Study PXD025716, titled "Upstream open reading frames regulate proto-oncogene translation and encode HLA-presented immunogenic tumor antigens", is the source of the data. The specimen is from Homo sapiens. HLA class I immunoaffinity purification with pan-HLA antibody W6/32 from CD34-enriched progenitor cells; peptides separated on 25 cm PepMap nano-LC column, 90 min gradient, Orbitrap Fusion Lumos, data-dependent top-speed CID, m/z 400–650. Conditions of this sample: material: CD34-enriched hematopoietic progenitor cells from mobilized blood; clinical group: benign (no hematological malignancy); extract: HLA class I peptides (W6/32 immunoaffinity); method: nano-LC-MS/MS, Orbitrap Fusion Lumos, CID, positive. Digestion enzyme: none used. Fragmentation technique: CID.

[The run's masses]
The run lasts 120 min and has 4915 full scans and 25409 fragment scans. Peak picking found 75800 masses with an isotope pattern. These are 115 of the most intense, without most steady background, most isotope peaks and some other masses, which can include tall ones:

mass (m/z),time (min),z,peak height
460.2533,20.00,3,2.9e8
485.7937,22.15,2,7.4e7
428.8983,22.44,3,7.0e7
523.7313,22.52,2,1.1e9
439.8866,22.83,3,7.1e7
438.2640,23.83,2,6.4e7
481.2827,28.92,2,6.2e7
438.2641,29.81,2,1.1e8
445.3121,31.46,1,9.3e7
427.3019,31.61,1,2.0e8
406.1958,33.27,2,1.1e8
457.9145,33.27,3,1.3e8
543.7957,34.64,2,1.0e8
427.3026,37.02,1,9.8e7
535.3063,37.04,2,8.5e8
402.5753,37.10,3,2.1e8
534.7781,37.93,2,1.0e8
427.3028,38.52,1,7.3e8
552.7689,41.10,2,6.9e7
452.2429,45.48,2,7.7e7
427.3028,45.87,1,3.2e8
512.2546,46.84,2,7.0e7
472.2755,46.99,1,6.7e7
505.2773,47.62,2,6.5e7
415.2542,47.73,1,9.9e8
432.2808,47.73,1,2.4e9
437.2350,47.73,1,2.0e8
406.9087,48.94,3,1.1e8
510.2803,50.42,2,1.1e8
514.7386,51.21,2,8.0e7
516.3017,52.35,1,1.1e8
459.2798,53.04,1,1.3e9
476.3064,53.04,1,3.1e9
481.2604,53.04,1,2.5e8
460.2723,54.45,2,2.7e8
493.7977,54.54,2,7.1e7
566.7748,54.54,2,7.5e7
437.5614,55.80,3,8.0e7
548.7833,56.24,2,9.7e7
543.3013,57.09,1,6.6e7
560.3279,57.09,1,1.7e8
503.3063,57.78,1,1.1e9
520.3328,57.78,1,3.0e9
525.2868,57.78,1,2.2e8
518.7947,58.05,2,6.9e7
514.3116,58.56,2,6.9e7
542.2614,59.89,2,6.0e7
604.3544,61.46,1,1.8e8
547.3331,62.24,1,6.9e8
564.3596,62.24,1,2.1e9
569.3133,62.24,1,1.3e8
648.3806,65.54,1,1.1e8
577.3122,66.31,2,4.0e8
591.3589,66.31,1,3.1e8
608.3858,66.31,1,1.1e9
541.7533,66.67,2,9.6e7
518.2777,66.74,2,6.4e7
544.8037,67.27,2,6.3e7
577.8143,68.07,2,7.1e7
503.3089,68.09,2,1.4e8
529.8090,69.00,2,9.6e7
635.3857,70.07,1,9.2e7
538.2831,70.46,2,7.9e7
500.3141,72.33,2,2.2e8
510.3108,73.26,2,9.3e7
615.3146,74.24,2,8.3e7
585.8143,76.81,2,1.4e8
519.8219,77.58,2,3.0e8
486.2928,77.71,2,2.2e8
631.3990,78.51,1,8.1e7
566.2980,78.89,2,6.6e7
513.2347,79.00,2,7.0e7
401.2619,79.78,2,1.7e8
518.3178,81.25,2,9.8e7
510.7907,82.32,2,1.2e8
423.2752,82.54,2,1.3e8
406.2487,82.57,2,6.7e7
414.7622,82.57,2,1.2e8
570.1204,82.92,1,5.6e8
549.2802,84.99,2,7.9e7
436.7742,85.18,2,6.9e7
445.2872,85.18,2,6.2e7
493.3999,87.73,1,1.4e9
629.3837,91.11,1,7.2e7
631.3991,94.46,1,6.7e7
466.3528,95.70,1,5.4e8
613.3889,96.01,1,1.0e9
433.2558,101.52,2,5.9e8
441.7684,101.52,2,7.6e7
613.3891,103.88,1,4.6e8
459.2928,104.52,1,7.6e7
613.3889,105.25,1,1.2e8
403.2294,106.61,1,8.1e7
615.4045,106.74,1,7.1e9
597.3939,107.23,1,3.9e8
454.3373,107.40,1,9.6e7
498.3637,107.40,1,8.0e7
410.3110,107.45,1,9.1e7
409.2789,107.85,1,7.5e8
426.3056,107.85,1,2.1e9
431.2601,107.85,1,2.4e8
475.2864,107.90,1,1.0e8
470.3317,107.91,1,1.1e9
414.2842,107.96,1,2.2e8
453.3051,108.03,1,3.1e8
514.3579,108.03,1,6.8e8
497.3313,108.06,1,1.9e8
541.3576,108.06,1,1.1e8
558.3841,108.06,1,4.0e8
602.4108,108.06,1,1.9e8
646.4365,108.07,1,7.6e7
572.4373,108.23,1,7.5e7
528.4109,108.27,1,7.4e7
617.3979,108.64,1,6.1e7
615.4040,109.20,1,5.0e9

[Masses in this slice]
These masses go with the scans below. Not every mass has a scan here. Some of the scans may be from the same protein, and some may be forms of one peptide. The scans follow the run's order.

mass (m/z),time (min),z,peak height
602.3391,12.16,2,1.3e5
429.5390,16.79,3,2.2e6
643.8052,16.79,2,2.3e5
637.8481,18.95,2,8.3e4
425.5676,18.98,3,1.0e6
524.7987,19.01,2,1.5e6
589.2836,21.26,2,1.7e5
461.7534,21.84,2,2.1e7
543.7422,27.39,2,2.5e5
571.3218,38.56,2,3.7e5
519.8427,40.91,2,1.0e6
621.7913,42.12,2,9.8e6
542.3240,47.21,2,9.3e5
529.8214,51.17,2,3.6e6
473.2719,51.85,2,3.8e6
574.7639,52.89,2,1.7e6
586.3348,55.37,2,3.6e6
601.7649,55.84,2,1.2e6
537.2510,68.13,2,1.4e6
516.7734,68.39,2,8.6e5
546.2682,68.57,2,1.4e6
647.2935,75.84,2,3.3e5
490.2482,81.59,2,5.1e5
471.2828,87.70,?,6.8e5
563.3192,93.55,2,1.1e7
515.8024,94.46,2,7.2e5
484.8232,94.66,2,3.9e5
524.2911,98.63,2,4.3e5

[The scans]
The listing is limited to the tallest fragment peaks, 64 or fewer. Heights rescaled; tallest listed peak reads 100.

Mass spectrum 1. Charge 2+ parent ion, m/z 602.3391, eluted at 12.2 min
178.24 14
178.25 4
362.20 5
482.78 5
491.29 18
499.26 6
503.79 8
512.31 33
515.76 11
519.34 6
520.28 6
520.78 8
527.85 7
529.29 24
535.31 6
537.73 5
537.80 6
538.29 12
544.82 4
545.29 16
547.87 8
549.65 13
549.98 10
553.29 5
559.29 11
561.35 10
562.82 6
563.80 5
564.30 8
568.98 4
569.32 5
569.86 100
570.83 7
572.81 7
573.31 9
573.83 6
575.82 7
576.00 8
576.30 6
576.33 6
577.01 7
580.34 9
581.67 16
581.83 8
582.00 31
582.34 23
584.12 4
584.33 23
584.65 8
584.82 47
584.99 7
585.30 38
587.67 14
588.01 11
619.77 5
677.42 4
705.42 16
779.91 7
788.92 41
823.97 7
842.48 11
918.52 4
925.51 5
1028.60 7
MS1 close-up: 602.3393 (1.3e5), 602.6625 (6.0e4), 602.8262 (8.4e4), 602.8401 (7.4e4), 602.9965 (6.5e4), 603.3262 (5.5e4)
Shortlist:
* IRHQGIHTNK - strong, 90%
Identified fragments: 362.20 -> y3, 499.26 -> y4, 535.31 -> b4, 705.42 -> b6, 842.48 -> b7, 529.29 -> b9 2+, 925.51 -> b8-H2O, 520.28 -> b9-H2O 2+, 520.78 -> b9-NH3 2+, 677.42 -> a6

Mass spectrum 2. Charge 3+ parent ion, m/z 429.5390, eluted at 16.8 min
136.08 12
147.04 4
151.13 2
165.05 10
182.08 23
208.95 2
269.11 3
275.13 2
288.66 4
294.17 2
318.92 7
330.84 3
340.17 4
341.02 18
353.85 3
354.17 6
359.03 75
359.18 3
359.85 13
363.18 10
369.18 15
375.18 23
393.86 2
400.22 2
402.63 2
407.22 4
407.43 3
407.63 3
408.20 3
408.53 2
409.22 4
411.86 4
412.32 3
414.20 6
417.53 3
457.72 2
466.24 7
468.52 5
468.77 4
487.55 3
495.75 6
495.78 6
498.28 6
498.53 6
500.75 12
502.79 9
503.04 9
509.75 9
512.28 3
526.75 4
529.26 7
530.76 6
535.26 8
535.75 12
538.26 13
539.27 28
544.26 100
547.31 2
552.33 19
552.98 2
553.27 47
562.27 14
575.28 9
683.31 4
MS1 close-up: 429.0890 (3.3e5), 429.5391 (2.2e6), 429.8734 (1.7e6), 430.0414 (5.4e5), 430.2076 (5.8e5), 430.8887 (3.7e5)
Shortlist:
* HRFYGRNSSY - very strong, 99%
Identified fragments: 182.08 -> y1, 269.11 -> y2, 683.31 -> y6, 575.28 -> y9 2+, 294.17 -> b2, 409.22 -> b6 2+, 466.24 -> b7 2+, 509.75 -> b8 2+, 553.27 -> b9 2+, 457.72 -> b7-NH3 2+, 500.75 -> b8-H2O 2+, 544.26 -> b9-H2O 2+, 136.08 -> imm. Y

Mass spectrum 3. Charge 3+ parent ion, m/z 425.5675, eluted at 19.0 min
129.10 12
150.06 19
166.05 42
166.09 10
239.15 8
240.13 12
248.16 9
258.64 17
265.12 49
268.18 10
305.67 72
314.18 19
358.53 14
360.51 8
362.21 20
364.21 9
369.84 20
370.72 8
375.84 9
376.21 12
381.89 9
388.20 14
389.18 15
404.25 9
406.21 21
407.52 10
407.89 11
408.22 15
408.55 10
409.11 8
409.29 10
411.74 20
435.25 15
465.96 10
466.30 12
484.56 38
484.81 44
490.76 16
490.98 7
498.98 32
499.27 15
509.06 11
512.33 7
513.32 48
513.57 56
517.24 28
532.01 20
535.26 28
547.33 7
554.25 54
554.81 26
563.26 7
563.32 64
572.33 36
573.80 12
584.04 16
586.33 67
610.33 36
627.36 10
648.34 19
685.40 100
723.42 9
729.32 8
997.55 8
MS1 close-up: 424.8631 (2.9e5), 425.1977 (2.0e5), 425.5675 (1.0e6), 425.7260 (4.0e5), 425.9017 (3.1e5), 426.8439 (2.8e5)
Shortlist:
* KRVQDLEQKM - very strong, 99%
Identified fragments: 150.06 -> y1, 406.21 -> y3, 535.26 -> y4, 648.34 -> y5, 573.80 -> y9 2+, 512.33 -> b4, 627.36 -> b5, 314.18 -> b5 2+, 370.72 -> b6 2+, 435.25 -> b7 2+, 997.55 -> b8, 499.27 -> b8 2+, 563.32 -> b9 2+, 388.20 -> y3-H2O, 389.18 -> y3-NH3, 517.24 -> y4-H2O, 268.18 -> b2-NH3, 248.16 -> b4-NH3 2+, 610.33 -> b5-NH3, 305.67 -> b5-NH3 2+, 723.42 -> b6-NH3, 362.21 -> b6-NH3 2+, 490.76 -> b8-NH3 2+, 554.81 -> b9-NH3 2+

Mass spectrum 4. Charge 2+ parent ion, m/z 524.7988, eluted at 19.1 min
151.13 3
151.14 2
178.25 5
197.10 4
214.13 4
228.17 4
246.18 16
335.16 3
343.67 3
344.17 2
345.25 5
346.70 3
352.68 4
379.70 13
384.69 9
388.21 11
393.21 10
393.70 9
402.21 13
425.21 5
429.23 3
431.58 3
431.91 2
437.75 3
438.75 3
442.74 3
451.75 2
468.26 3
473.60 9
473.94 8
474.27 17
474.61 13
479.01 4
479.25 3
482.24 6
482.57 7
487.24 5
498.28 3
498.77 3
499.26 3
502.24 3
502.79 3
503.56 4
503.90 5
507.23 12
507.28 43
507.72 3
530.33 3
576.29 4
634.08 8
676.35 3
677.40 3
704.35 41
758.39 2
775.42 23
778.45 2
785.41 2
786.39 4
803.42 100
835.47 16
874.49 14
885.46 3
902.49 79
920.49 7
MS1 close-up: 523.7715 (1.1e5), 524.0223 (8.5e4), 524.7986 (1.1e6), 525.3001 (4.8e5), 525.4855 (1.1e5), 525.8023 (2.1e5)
Shortlist:
* GRGTFGQVVK - very strong, 99%
Identified fragments: 246.18 -> y2, 345.25 -> y3, 530.33 -> y5, 677.40 -> y6, 778.45 -> y7, 835.47 -> y8, 214.13 -> b2, 576.29 -> b6, 704.35 -> b7, 352.68 -> b7 2+, 803.42 -> b8, 402.21 -> b8 2+, 902.49 -> b9, 451.75 -> b9 2+, 228.17 -> y2-H2O, 197.10 -> b2-NH3, 502.24 -> b5-NH3, 343.67 -> b7-H2O 2+, 344.17 -> b7-NH3 2+, 785.41 -> b8-H2O, 786.39 -> b8-NH3, 393.21 -> b8-H2O 2+, 393.70 -> b8-NH3 2+, 885.46 -> b9-NH3, 442.74 -> b9-H2O 2+, 676.35 -> a7, 775.42 -> a8, 874.49 -> a9

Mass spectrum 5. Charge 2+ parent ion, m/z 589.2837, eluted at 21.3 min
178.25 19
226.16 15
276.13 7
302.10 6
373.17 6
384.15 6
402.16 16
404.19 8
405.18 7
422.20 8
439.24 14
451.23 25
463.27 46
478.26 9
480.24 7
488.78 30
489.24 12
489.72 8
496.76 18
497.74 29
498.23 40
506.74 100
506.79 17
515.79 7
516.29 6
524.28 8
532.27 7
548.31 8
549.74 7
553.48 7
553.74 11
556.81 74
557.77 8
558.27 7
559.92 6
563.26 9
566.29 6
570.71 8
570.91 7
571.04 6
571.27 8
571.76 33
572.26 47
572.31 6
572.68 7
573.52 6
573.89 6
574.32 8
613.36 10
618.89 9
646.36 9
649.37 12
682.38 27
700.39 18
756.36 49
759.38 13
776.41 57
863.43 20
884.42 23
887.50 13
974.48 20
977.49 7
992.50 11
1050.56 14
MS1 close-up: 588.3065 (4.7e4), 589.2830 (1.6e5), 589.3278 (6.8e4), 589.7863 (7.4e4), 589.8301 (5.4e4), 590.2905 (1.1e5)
Shortlist:
* AENSPTRQQF - very strong, 99%
Identified fragments: 422.20 -> y3, 776.41 -> y6, 863.43 -> y7, 977.49 -> y8, 489.24 -> y8 2+, 402.16 -> b4, 756.36 -> b7, 884.42 -> b8, 506.74 -> b9 2+, 276.13 -> y2-H2O, 404.19 -> y3-H2O, 405.18 -> y3-NH3, 759.38 -> y6-NH3, 480.24 -> y8-H2O 2+, 384.15 -> b4-H2O, 497.74 -> b9-H2O 2+, 498.23 -> b9-NH3 2+
Probable second peptide in the scan: GEDVETSKKW [z=2] - 302.10 -> b3, 649.37 -> y5, 974.48 -> b9, 992.50 -> y8

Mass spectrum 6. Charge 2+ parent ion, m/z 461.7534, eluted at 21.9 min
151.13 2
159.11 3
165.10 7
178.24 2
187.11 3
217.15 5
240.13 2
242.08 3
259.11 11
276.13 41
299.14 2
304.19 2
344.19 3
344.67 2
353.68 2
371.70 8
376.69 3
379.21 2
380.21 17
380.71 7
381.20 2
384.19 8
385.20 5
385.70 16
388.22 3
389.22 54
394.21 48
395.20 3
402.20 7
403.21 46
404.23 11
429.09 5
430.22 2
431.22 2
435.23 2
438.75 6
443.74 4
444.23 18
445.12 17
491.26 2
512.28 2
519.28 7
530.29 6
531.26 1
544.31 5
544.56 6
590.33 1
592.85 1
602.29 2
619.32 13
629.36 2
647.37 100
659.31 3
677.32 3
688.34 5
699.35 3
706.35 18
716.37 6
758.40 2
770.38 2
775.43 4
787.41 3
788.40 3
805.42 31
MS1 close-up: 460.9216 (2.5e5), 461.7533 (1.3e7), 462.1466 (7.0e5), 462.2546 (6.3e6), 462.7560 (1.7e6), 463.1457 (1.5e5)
Shortlist:
* FQKSGASVV - very strong, 99%
Identified fragments: 217.15 -> y2, 304.19 -> y3, 519.28 -> y6, 647.37 -> y7, 775.43 -> y8, 388.22 -> y8 2+, 276.13 -> b2, 404.23 -> b3, 491.26 -> b4, 619.32 -> b6, 706.35 -> b7, 353.68 -> b7 2+, 805.42 -> b8, 403.21 -> b8 2+, 629.36 -> y7-H2O, 758.40 -> y8-NH3, 379.21 -> y8-H2O 2+, 259.11 -> b2-NH3, 531.26 -> b5-NH3, 602.29 -> b6-NH3, 688.34 -> b7-H2O, 344.67 -> b7-H2O 2+, 787.41 -> b8-H2O, 788.40 -> b8-NH3, 394.21 -> b8-H2O 2+, 159.11 -> int. SV-CO, 187.11 -> int. SV, 344.19 -> int. QKS

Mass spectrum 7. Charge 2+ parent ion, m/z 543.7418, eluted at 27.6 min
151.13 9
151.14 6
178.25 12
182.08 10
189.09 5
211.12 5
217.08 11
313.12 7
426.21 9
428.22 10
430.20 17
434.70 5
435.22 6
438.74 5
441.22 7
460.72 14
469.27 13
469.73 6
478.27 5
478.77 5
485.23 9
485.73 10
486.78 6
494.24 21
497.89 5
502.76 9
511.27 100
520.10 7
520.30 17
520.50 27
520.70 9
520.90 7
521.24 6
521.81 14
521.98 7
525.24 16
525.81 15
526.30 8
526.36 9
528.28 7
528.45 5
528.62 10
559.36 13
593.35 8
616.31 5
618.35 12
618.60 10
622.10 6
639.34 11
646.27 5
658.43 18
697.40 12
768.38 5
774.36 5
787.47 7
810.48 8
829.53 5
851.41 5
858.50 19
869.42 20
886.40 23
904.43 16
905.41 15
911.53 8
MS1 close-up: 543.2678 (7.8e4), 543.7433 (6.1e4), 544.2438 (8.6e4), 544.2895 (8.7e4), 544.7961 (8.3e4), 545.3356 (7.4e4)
Shortlist:
* AESGDSVKMY - strong, 90%
Identified fragments: 182.08 -> y1, 313.12 -> y2, 441.22 -> y3, 886.40 -> y8, 646.27 -> b7, 774.36 -> b8, 905.41 -> b9, 434.70 -> y8-H2O 2+
Probable second peptide in the scan: SETELKDTY [z=2] - 217.08 -> b2, 639.34 -> y5, 768.38 -> y6, 869.42 -> y7, 904.43 -> b8

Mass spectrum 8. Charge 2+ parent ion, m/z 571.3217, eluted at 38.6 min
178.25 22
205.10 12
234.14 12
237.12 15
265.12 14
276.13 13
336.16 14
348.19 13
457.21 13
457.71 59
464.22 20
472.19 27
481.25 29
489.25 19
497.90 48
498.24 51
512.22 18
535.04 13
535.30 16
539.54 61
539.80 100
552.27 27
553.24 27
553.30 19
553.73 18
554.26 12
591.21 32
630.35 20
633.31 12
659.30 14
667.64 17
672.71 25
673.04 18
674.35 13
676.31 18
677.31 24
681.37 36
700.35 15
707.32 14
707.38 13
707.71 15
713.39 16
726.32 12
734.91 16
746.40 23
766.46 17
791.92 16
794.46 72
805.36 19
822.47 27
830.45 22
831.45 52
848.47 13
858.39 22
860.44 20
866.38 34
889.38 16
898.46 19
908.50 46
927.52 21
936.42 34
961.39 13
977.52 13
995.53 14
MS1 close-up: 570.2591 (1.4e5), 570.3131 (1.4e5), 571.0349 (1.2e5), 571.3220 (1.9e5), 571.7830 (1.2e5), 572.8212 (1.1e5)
Shortlist:
* YRFTIINSK - very strong, 99%
Identified fragments: 234.14 -> y2, 348.19 -> y3, 822.47 -> y7, 681.37 -> b5, 794.46 -> b6, 908.50 -> b7, 995.53 -> b8, 276.13 -> b4-NH3 2+, 977.52 -> b8-H2O, 766.46 -> a6

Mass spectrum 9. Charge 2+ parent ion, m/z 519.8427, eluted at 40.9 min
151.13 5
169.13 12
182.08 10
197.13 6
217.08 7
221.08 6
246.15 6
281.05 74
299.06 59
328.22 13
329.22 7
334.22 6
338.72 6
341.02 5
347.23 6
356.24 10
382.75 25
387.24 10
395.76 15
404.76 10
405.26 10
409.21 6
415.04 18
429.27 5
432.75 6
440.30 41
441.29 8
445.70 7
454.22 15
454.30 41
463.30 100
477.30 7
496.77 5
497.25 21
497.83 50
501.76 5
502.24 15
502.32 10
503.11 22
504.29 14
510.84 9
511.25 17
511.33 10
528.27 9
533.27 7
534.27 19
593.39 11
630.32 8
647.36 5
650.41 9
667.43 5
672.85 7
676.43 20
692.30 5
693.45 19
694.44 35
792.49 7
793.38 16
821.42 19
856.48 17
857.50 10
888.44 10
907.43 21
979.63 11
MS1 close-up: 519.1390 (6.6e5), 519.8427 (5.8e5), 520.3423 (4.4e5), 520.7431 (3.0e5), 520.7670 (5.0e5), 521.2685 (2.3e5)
Shortlist:
* RRAILTPVL - very strong, 99%
Identified fragments: 328.22 -> y3, 429.27 -> y4, 356.24 -> b6 2+, 404.76 -> b7 2+, 454.30 -> b8 2+, 593.39 -> b5-NH3, 693.45 -> b6-H2O, 694.44 -> b6-NH3, 347.23 -> b6-H2O 2+, 395.76 -> b7-H2O 2+, 510.84 -> precursor-H2O 2+, 511.33 -> precursor-NH3 2+
Probable second peptide in the scan: GRTLSDYNI [z=2] - 246.15 -> y2, 409.21 -> y3, 630.32 -> b6, 793.38 -> b7, 907.43 -> b8

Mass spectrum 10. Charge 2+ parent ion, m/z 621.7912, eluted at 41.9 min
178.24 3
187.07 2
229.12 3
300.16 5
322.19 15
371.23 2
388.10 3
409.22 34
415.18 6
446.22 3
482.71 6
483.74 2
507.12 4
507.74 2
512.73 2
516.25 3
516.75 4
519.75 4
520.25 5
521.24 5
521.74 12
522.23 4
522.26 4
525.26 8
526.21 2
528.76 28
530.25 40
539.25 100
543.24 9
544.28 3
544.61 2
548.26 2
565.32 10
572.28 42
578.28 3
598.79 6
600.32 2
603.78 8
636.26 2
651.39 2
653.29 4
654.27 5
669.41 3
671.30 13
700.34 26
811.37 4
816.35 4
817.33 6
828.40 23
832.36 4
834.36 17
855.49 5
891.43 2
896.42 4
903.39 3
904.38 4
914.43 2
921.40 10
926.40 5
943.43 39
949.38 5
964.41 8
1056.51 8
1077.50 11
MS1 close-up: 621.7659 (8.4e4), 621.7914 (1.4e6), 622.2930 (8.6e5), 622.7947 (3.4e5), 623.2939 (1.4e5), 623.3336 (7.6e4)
Shortlist:
* GEIDQQYSRF - very strong, 99%
Identified fragments: 322.19 -> y2, 409.22 -> y3, 572.28 -> y4, 700.34 -> y5, 828.40 -> y6, 943.43 -> y7, 1056.51 -> y8, 528.76 -> y8 2+, 187.07 -> b2, 300.16 -> b3, 415.18 -> b4, 543.24 -> b5, 671.30 -> b6, 834.36 -> b7, 921.40 -> b8, 1077.50 -> b9, 539.25 -> b9 2+, 811.37 -> y6-NH3, 926.40 -> y7-NH3, 519.75 -> y8-H2O 2+, 520.25 -> y8-NH3 2+, 526.21 -> b5-NH3, 653.29 -> b6-H2O, 654.27 -> b6-NH3, 816.35 -> b7-H2O, 817.33 -> b7-NH3, 903.39 -> b8-H2O, 904.38 -> b8-NH3, 530.25 -> b9-H2O 2+, 229.12 -> int. ID

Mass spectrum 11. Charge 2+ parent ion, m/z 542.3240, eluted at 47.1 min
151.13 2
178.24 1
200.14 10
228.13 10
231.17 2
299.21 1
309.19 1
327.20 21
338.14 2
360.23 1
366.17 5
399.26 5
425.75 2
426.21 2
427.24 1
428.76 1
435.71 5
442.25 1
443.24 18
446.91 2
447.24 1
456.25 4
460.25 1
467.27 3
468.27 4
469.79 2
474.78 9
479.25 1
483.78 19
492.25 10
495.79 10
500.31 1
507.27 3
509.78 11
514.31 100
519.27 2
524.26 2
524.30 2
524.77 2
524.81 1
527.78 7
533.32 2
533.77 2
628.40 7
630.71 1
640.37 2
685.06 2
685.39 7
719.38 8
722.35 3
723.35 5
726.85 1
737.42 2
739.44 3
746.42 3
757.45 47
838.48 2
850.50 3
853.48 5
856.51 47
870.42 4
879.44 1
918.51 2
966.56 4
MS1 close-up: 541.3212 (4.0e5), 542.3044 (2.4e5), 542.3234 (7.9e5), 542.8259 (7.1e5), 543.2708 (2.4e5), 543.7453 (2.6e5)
Shortlist:
* NLVEKTPALV - very strong, 99%
Identified fragments: 231.17 -> y2, 399.26 -> y4, 500.31 -> y5, 628.40 -> y6, 757.45 -> y7, 856.51 -> y8, 428.76 -> y8 2+, 228.13 -> b2, 327.20 -> b3, 456.25 -> b4, 685.39 -> b6, 853.48 -> b8, 427.24 -> b8 2+, 966.56 -> b9, 483.78 -> b9 2+, 739.44 -> y7-H2O, 309.19 -> b3-H2O, 474.78 -> b9-H2O 2+, 200.14 -> a2, 299.21 -> a3, 533.32 -> precursor-H2O 2+

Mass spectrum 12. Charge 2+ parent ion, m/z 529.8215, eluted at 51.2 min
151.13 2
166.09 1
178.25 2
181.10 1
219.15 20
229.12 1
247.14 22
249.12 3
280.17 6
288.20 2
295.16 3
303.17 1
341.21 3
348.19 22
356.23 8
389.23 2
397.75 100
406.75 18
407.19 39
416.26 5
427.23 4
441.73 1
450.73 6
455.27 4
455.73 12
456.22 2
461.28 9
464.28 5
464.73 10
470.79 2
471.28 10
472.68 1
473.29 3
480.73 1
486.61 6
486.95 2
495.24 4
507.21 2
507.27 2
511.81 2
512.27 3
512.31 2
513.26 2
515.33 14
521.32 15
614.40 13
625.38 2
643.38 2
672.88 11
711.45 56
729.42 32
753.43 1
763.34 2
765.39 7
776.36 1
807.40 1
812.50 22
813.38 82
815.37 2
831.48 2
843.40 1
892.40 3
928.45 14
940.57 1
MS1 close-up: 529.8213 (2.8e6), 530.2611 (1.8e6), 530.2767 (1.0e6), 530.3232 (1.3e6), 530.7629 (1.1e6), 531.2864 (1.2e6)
Shortlist:
* VFTPVVQRI - very strong, 99%
Identified fragments: 288.20 -> y2, 416.26 -> y3, 515.33 -> y4, 614.40 -> y5, 711.45 -> y6, 356.23 -> y6 2+, 812.50 -> y7, 406.75 -> y7 2+, 247.14 -> b2, 348.19 -> b3, 643.38 -> b6, 464.28 -> b8 2+, 397.75 -> y7-H2O 2+, 471.28 -> y8-H2O 2+, 427.23 -> b4-H2O, 625.38 -> b6-H2O, 753.43 -> b7-H2O, 455.27 -> b8-H2O 2+, 219.15 -> a2, 249.12 -> int. FT

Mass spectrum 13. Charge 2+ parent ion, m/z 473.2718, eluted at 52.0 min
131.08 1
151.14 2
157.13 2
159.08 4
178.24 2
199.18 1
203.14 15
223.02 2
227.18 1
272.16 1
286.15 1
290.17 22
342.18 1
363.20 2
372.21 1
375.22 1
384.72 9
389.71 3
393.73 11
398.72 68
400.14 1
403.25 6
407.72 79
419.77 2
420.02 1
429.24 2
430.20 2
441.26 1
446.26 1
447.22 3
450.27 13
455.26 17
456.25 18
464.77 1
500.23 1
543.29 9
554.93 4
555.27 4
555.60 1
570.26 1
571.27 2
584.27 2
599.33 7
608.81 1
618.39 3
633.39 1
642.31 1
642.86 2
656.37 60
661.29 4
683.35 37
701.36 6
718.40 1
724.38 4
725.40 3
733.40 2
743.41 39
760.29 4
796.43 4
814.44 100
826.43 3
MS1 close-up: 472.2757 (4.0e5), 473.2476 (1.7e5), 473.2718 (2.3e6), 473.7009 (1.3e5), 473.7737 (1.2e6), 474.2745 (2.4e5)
Shortlist:
* ARSDLLSAI - very strong, 98%
Identified fragments: 203.14 -> y2, 290.17 -> y3, 403.25 -> y4, 718.40 -> y7, 430.20 -> b4, 543.29 -> b5, 656.37 -> b6, 743.41 -> b7, 372.21 -> b7 2+, 814.44 -> b8, 407.72 -> b8 2+, 272.16 -> y3-H2O, 429.24 -> y8-NH3 2+, 725.40 -> b7-H2O, 363.20 -> b7-H2O 2+, 796.43 -> b8-H2O, 398.72 -> b8-H2O 2+, 131.08 -> int. SA-CO, 159.08 -> int. SA, 199.18 -> int. LL-CO, 227.18 -> int. LL

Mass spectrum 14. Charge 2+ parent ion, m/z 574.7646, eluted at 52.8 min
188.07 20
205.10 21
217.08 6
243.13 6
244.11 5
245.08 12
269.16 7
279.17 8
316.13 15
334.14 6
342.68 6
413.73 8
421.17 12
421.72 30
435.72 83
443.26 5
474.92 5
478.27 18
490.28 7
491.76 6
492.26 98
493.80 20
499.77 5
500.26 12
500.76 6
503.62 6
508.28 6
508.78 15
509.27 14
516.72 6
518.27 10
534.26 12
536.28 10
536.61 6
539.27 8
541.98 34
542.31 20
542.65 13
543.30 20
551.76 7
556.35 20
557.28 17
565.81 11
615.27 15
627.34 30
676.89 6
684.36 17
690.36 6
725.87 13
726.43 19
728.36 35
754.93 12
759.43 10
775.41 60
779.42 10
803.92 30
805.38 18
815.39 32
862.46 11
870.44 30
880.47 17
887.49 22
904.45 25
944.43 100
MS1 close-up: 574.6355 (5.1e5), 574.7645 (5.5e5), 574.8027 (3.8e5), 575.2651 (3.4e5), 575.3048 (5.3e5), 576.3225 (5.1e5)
Shortlist:
* DEVDRISEW - very strong, 99%
Identified fragments: 205.10 -> y1, 334.14 -> y2, 421.17 -> y3, 534.26 -> y4, 690.36 -> y5, 805.38 -> y6, 904.45 -> y7, 245.08 -> b2, 615.27 -> b5, 728.36 -> b6, 815.39 -> b7, 944.43 -> b8, 316.13 -> y2-H2O, 217.08 -> a2

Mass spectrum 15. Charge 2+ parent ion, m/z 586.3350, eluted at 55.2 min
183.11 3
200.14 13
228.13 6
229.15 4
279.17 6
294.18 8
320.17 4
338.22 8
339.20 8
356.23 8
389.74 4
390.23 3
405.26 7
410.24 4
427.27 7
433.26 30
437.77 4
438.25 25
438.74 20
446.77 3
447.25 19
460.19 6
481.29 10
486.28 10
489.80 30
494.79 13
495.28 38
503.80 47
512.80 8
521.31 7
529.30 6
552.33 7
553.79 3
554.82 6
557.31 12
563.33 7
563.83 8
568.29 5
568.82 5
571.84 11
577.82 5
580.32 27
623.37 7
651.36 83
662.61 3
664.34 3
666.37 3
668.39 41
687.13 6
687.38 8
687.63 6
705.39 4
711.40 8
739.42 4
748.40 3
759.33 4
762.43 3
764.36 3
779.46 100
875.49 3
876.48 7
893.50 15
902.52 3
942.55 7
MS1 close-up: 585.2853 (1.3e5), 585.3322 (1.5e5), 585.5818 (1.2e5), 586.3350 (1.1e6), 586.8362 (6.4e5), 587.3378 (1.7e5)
Shortlist:
* RYIFAKNLF - very strong, 99%
Identified fragments: 279.17 -> y2, 521.31 -> y4, 739.42 -> y6, 320.17 -> b2, 433.26 -> b3, 580.32 -> b4, 651.36 -> b5, 779.46 -> b6, 390.23 -> b6 2+, 893.50 -> b7, 447.25 -> b7 2+, 503.80 -> b8 2+, 762.43 -> b6-NH3, 875.49 -> b7-H2O, 876.48 -> b7-NH3, 438.25 -> b7-H2O 2+, 438.74 -> b7-NH3 2+, 494.79 -> b8-H2O 2+, 495.28 -> b8-NH3 2+, 405.26 -> a3, 552.33 -> a4, 623.37 -> a5, 577.82 -> precursor-NH3 2+, 200.14 -> int. AK, 228.13 -> int. NL, 356.23 -> int. KNL, 427.27 -> int. AKNL

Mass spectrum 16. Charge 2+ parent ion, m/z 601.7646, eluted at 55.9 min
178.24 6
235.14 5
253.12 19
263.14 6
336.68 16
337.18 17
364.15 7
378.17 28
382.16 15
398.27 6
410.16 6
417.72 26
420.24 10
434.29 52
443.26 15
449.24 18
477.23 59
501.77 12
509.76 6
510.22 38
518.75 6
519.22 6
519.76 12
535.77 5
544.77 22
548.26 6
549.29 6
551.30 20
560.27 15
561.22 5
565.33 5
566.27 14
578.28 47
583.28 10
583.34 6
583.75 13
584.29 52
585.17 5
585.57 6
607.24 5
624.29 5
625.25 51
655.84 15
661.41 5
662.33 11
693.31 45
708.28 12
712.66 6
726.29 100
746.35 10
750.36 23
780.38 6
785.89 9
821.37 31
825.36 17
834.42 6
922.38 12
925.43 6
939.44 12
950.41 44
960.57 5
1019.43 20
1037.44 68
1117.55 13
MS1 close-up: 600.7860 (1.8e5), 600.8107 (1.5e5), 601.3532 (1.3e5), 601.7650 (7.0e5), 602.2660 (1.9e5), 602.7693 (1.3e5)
Shortlist:
* VYDVTDQESF - strong, 95%
Identified fragments: 253.12 -> y2, 382.16 -> y3, 510.22 -> y4, 625.25 -> y5, 726.29 -> y6, 825.36 -> y7, 263.14 -> b2, 378.17 -> b3, 477.23 -> b4, 578.28 -> b5, 693.31 -> b6, 821.37 -> b7, 950.41 -> b8, 1037.44 -> b9, 364.15 -> y3-H2O, 607.24 -> y5-H2O, 708.28 -> y6-H2O, 922.38 -> y8-H2O, 560.27 -> b5-H2O, 1019.43 -> b9-H2O, 235.14 -> a2, 449.24 -> a4

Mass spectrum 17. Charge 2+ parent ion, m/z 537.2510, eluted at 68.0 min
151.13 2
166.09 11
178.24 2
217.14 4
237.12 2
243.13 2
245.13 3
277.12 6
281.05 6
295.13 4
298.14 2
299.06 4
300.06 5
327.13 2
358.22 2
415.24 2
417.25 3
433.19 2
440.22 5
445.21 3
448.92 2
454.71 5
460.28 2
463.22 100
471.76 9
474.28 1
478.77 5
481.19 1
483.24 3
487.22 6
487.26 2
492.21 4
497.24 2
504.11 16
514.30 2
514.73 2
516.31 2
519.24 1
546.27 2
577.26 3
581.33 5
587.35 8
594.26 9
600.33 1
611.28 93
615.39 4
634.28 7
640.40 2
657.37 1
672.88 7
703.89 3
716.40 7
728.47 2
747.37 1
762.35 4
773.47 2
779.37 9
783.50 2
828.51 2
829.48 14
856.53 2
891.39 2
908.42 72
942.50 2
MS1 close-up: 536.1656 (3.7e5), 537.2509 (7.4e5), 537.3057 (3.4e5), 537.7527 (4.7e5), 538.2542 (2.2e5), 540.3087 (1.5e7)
Shortlist:
* YYLGNPAEF - very strong, 99%
Identified fragments: 166.09 -> y1, 295.13 -> y2, 463.22 -> y4, 577.26 -> y5, 634.28 -> y6, 747.37 -> y7, 327.13 -> b2, 440.22 -> b3, 497.24 -> b4, 611.28 -> b5, 779.37 -> b7, 908.42 -> b8, 277.12 -> y2-H2O, 445.21 -> y4-H2O, 594.26 -> b5-NH3, 762.35 -> b7-NH3, 891.39 -> b8-NH3, 298.14 -> int. PAE

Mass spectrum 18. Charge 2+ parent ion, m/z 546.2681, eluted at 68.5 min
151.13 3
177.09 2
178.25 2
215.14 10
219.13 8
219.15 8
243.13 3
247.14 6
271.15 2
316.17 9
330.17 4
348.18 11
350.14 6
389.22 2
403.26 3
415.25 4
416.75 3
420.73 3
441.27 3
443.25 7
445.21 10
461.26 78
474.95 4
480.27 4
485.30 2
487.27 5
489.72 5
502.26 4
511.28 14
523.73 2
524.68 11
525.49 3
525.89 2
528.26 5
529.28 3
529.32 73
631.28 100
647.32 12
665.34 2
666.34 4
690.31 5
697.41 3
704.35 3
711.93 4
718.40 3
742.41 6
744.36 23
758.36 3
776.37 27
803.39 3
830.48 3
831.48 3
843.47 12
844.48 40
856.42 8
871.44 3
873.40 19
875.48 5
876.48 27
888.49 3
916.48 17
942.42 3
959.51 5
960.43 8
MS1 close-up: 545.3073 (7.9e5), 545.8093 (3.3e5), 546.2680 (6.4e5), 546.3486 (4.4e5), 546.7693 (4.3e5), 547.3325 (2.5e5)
Shortlist:
* AMIEGEIESL - very strong, 99%
Identified fragments: 219.13 -> y2, 348.18 -> y3, 461.26 -> y4, 647.32 -> y6, 776.37 -> y7, 316.17 -> b3, 445.21 -> b4, 631.28 -> b6, 744.36 -> b7, 873.40 -> b8, 960.43 -> b9, 330.17 -> y3-H2O, 443.25 -> y4-H2O, 758.36 -> y7-H2O, 871.44 -> y8-H2O, 942.42 -> b9-H2O, 215.14 -> int. IE-CO, 243.13 -> int. IE

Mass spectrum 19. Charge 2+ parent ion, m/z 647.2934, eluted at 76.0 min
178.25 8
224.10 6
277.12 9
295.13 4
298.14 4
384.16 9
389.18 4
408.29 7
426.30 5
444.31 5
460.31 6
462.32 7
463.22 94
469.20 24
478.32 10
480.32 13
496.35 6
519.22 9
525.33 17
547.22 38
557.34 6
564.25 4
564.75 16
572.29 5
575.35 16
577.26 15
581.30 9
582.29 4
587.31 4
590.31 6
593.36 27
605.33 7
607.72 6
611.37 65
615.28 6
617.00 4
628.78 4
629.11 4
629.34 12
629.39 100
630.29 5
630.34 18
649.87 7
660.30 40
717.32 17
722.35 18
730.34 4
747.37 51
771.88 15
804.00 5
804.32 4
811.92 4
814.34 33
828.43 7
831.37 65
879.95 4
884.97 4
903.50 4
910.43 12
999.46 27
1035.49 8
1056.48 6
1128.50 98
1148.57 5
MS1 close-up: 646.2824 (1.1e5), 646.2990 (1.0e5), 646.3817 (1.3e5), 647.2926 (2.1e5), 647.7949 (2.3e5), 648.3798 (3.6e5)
Compared with scan 17, the neutral mass is about 220.08 Da heavier. The peaks in common include that scan's y2, y4, y5 and y7. Shifted by that mass: that scan's b2 to 547.22 (b4 here), b3 to 660.30 (b5 here), b4 to 717.32 (b6 here), b5 to 831.37 (b7 here), b7 to 999.46 (b9 here).
Shortlist:
* YGYYLGNPAEF - very strong, 99%
Identified fragments: 295.13 -> y2, 463.22 -> y4, 577.26 -> y5, 747.37 -> y7, 910.43 -> y8, 384.16 -> b3, 547.22 -> b4, 660.30 -> b5, 717.32 -> b6, 831.37 -> b7, 999.46 -> b9, 1128.50 -> b10, 277.12 -> y2-H2O, 730.34 -> y7-NH3, 814.34 -> b7-NH3, 519.22 -> a4, 298.14 -> int. PAE

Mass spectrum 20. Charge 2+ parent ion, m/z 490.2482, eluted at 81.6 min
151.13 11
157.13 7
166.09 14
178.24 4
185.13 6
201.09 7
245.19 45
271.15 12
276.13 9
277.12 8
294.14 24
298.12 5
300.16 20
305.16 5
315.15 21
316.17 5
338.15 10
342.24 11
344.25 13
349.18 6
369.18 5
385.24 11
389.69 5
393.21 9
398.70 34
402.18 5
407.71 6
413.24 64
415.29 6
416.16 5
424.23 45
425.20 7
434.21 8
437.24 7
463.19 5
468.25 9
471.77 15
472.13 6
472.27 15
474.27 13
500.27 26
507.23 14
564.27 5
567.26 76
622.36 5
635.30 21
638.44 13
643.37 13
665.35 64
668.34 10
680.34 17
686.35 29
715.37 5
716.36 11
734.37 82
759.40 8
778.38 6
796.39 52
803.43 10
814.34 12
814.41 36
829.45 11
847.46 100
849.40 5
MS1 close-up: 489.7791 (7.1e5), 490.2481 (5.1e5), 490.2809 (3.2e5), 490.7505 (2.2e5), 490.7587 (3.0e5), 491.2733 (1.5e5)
Shortlist:
* AEVLSWQF - very strong, 99%
Identified fragments: 166.09 -> y1, 294.14 -> y2, 567.26 -> y4, 680.34 -> y5, 201.09 -> b2, 300.16 -> b3, 413.24 -> b4, 500.27 -> b5, 686.35 -> b6, 814.41 -> b7, 276.13 -> y2-H2O, 277.12 -> y2-NH3, 463.19 -> y3-NH3, 668.34 -> b6-H2O, 385.24 -> a4, 402.18 -> int. SWQ

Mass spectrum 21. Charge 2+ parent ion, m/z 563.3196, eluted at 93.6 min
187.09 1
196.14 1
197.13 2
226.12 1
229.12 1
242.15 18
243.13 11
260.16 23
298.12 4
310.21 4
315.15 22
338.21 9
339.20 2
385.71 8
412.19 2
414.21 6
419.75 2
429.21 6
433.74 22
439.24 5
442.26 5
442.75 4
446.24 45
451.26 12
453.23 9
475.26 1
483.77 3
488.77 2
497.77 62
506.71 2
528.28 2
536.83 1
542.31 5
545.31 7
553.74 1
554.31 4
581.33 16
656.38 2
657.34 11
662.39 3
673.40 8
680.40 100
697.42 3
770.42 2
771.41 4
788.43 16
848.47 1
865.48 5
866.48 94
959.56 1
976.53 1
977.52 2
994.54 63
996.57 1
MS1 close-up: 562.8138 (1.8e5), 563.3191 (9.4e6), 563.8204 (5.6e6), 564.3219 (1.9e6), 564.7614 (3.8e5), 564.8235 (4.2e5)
Shortlist:
* [-17.0265]-QLIDKVWQL - very strong, 99%
Identified fragments: 260.16 -> y2, 446.24 -> y3, 545.31 -> y4, 673.40 -> y5, 788.43 -> y6, 451.26 -> y7 2+, 338.21 -> b3, 453.23 -> b4, 581.33 -> b5, 680.40 -> b6, 866.48 -> b7, 433.74 -> b7 2+, 994.54 -> b8, 497.77 -> b8 2+, 242.15 -> y2-H2O, 243.13 -> y2-NH3, 429.21 -> y3-NH3, 528.28 -> y4-NH3, 656.38 -> y5-NH3, 770.42 -> y6-H2O, 771.41 -> y6-NH3, 385.71 -> y6-H2O 2+, 442.26 -> y7-H2O 2+, 442.75 -> y7-NH3 2+, 662.39 -> b6-H2O, 848.47 -> b7-H2O, 976.53 -> b8-H2O, 977.52 -> b8-NH3, 488.77 -> b8-H2O 2+, 197.13 -> a2, 310.21 -> a3, 554.31 -> precursor-H2O 2+, 229.12 -> int. ID, 315.15 -> int. WQ, 414.21 -> int. VWQ, 542.31 -> int. KVWQ

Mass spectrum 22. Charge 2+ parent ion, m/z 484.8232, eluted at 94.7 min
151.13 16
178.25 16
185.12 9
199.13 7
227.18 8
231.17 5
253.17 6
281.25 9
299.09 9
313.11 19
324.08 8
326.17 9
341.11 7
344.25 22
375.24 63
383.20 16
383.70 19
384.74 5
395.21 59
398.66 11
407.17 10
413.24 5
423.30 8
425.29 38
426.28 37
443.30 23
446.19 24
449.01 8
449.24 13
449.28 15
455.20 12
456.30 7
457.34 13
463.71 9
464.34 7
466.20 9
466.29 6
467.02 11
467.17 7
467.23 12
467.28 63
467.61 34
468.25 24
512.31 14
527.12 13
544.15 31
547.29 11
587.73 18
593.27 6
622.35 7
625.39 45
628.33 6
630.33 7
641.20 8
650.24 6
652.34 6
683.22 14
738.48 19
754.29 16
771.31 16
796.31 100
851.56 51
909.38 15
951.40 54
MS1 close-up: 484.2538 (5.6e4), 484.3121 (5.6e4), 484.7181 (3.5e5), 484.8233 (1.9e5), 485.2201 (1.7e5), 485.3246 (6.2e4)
Shortlist:
* IVAEVILLV - strong, 90%
Identified fragments: 231.17 -> y2, 344.25 -> y3, 457.34 -> y4, 413.24 -> b4, 512.31 -> b5, 625.39 -> b6, 738.48 -> b7, 851.56 -> b8

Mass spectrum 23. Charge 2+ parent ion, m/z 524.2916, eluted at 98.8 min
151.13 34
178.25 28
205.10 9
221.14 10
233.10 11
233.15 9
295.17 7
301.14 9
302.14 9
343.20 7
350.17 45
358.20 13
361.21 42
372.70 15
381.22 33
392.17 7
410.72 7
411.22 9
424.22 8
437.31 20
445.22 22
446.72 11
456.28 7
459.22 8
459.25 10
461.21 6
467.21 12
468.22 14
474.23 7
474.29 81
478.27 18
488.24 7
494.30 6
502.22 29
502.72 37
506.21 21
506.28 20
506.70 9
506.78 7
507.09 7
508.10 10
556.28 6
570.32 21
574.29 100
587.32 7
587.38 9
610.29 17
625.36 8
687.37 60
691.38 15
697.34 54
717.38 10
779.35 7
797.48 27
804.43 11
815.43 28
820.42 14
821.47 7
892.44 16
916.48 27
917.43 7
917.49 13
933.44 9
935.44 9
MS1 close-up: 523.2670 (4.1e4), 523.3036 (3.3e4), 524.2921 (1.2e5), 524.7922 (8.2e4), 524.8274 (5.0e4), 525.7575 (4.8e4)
Shortlist:
* TMLDILQTL - very strong, 99%
Identified fragments: 233.15 -> y2, 361.21 -> y3, 474.29 -> y4, 587.38 -> y5, 233.10 -> b2, 461.21 -> b4, 574.29 -> b5, 687.37 -> b6, 815.43 -> b7, 916.48 -> b8, 343.20 -> y3-H2O, 456.28 -> y4-H2O, 797.48 -> y7-H2O, 556.28 -> b5-H2O, 205.10 -> a2

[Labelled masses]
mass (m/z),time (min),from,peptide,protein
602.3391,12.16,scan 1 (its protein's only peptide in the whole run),IRHQGIHTNK,ZNF383 (rests on one peptide)
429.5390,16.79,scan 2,HRFYGRNSSY,G3BP2
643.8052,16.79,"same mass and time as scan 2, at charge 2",HRFYGRNSSY,G3BP2
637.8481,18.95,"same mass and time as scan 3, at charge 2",KRVQDLEQKM,STAT3
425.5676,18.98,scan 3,KRVQDLEQKM,STAT3
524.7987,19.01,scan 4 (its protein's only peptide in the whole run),GRGTFGQVVK,HIPK2 (or a close relative) (rests on one peptide)
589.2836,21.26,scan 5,AENSPTRQQF,DDX42
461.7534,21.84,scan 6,FQKSGASVV,HP1BP3
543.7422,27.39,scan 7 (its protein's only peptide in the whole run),AESGDSVKMY,SCAF4 (rests on one peptide)
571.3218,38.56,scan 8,YRFTIINSK,EMB
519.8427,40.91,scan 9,RRAILTPVL,VPS13B
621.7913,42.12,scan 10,GEIDQQYSRF,STAT3
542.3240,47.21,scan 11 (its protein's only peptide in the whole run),NLVEKTPALV,ATP5MGL (or a close relative) (rests on one peptide)
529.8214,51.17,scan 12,VFTPVVQRI,CMIP
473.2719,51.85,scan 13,ARSDLLSAI,WASF2
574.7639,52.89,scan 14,DEVDRISEW,HDGFL2
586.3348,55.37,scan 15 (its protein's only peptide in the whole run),RYIFAKNLF,DGUOK (rests on one peptide)
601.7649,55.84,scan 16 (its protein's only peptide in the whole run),VYDVTDQESF,RAB1A (rests on one peptide)
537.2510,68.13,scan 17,YYLGNPAEF,RCN1
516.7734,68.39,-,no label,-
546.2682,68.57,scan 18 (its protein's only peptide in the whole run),AMIEGEIESL,USP25 (rests on one peptide)
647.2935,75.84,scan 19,YGYYLGNPAEF,RCN1
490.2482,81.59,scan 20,AEVLSWQF,STAT3
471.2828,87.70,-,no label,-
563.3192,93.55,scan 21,[-17.0265]-QLIDKVWQL,SEC14L1
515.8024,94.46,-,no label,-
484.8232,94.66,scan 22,IVAEVILLV,EMB
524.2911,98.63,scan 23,TMLDILQTL,PI4KA

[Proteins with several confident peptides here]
- Scans 3, 10 and 20: 3 peptides of Signal transducer and activator of transcription 3 (STAT3, P40763). These scans cover residues 62-71, 153-162 and 505-512 of its 770 residues.
- Scans 8 and 22: 2 peptides of Embigin (EMB, Q6PCB8). These scans cover residues 127-135 and 267-275 of its 327 residues.
- Scans 17 and 19: 2 peptides of Reticulocalbin-1 (RCN1, Q15293). These scans cover residues 145-155 of its 331 residues.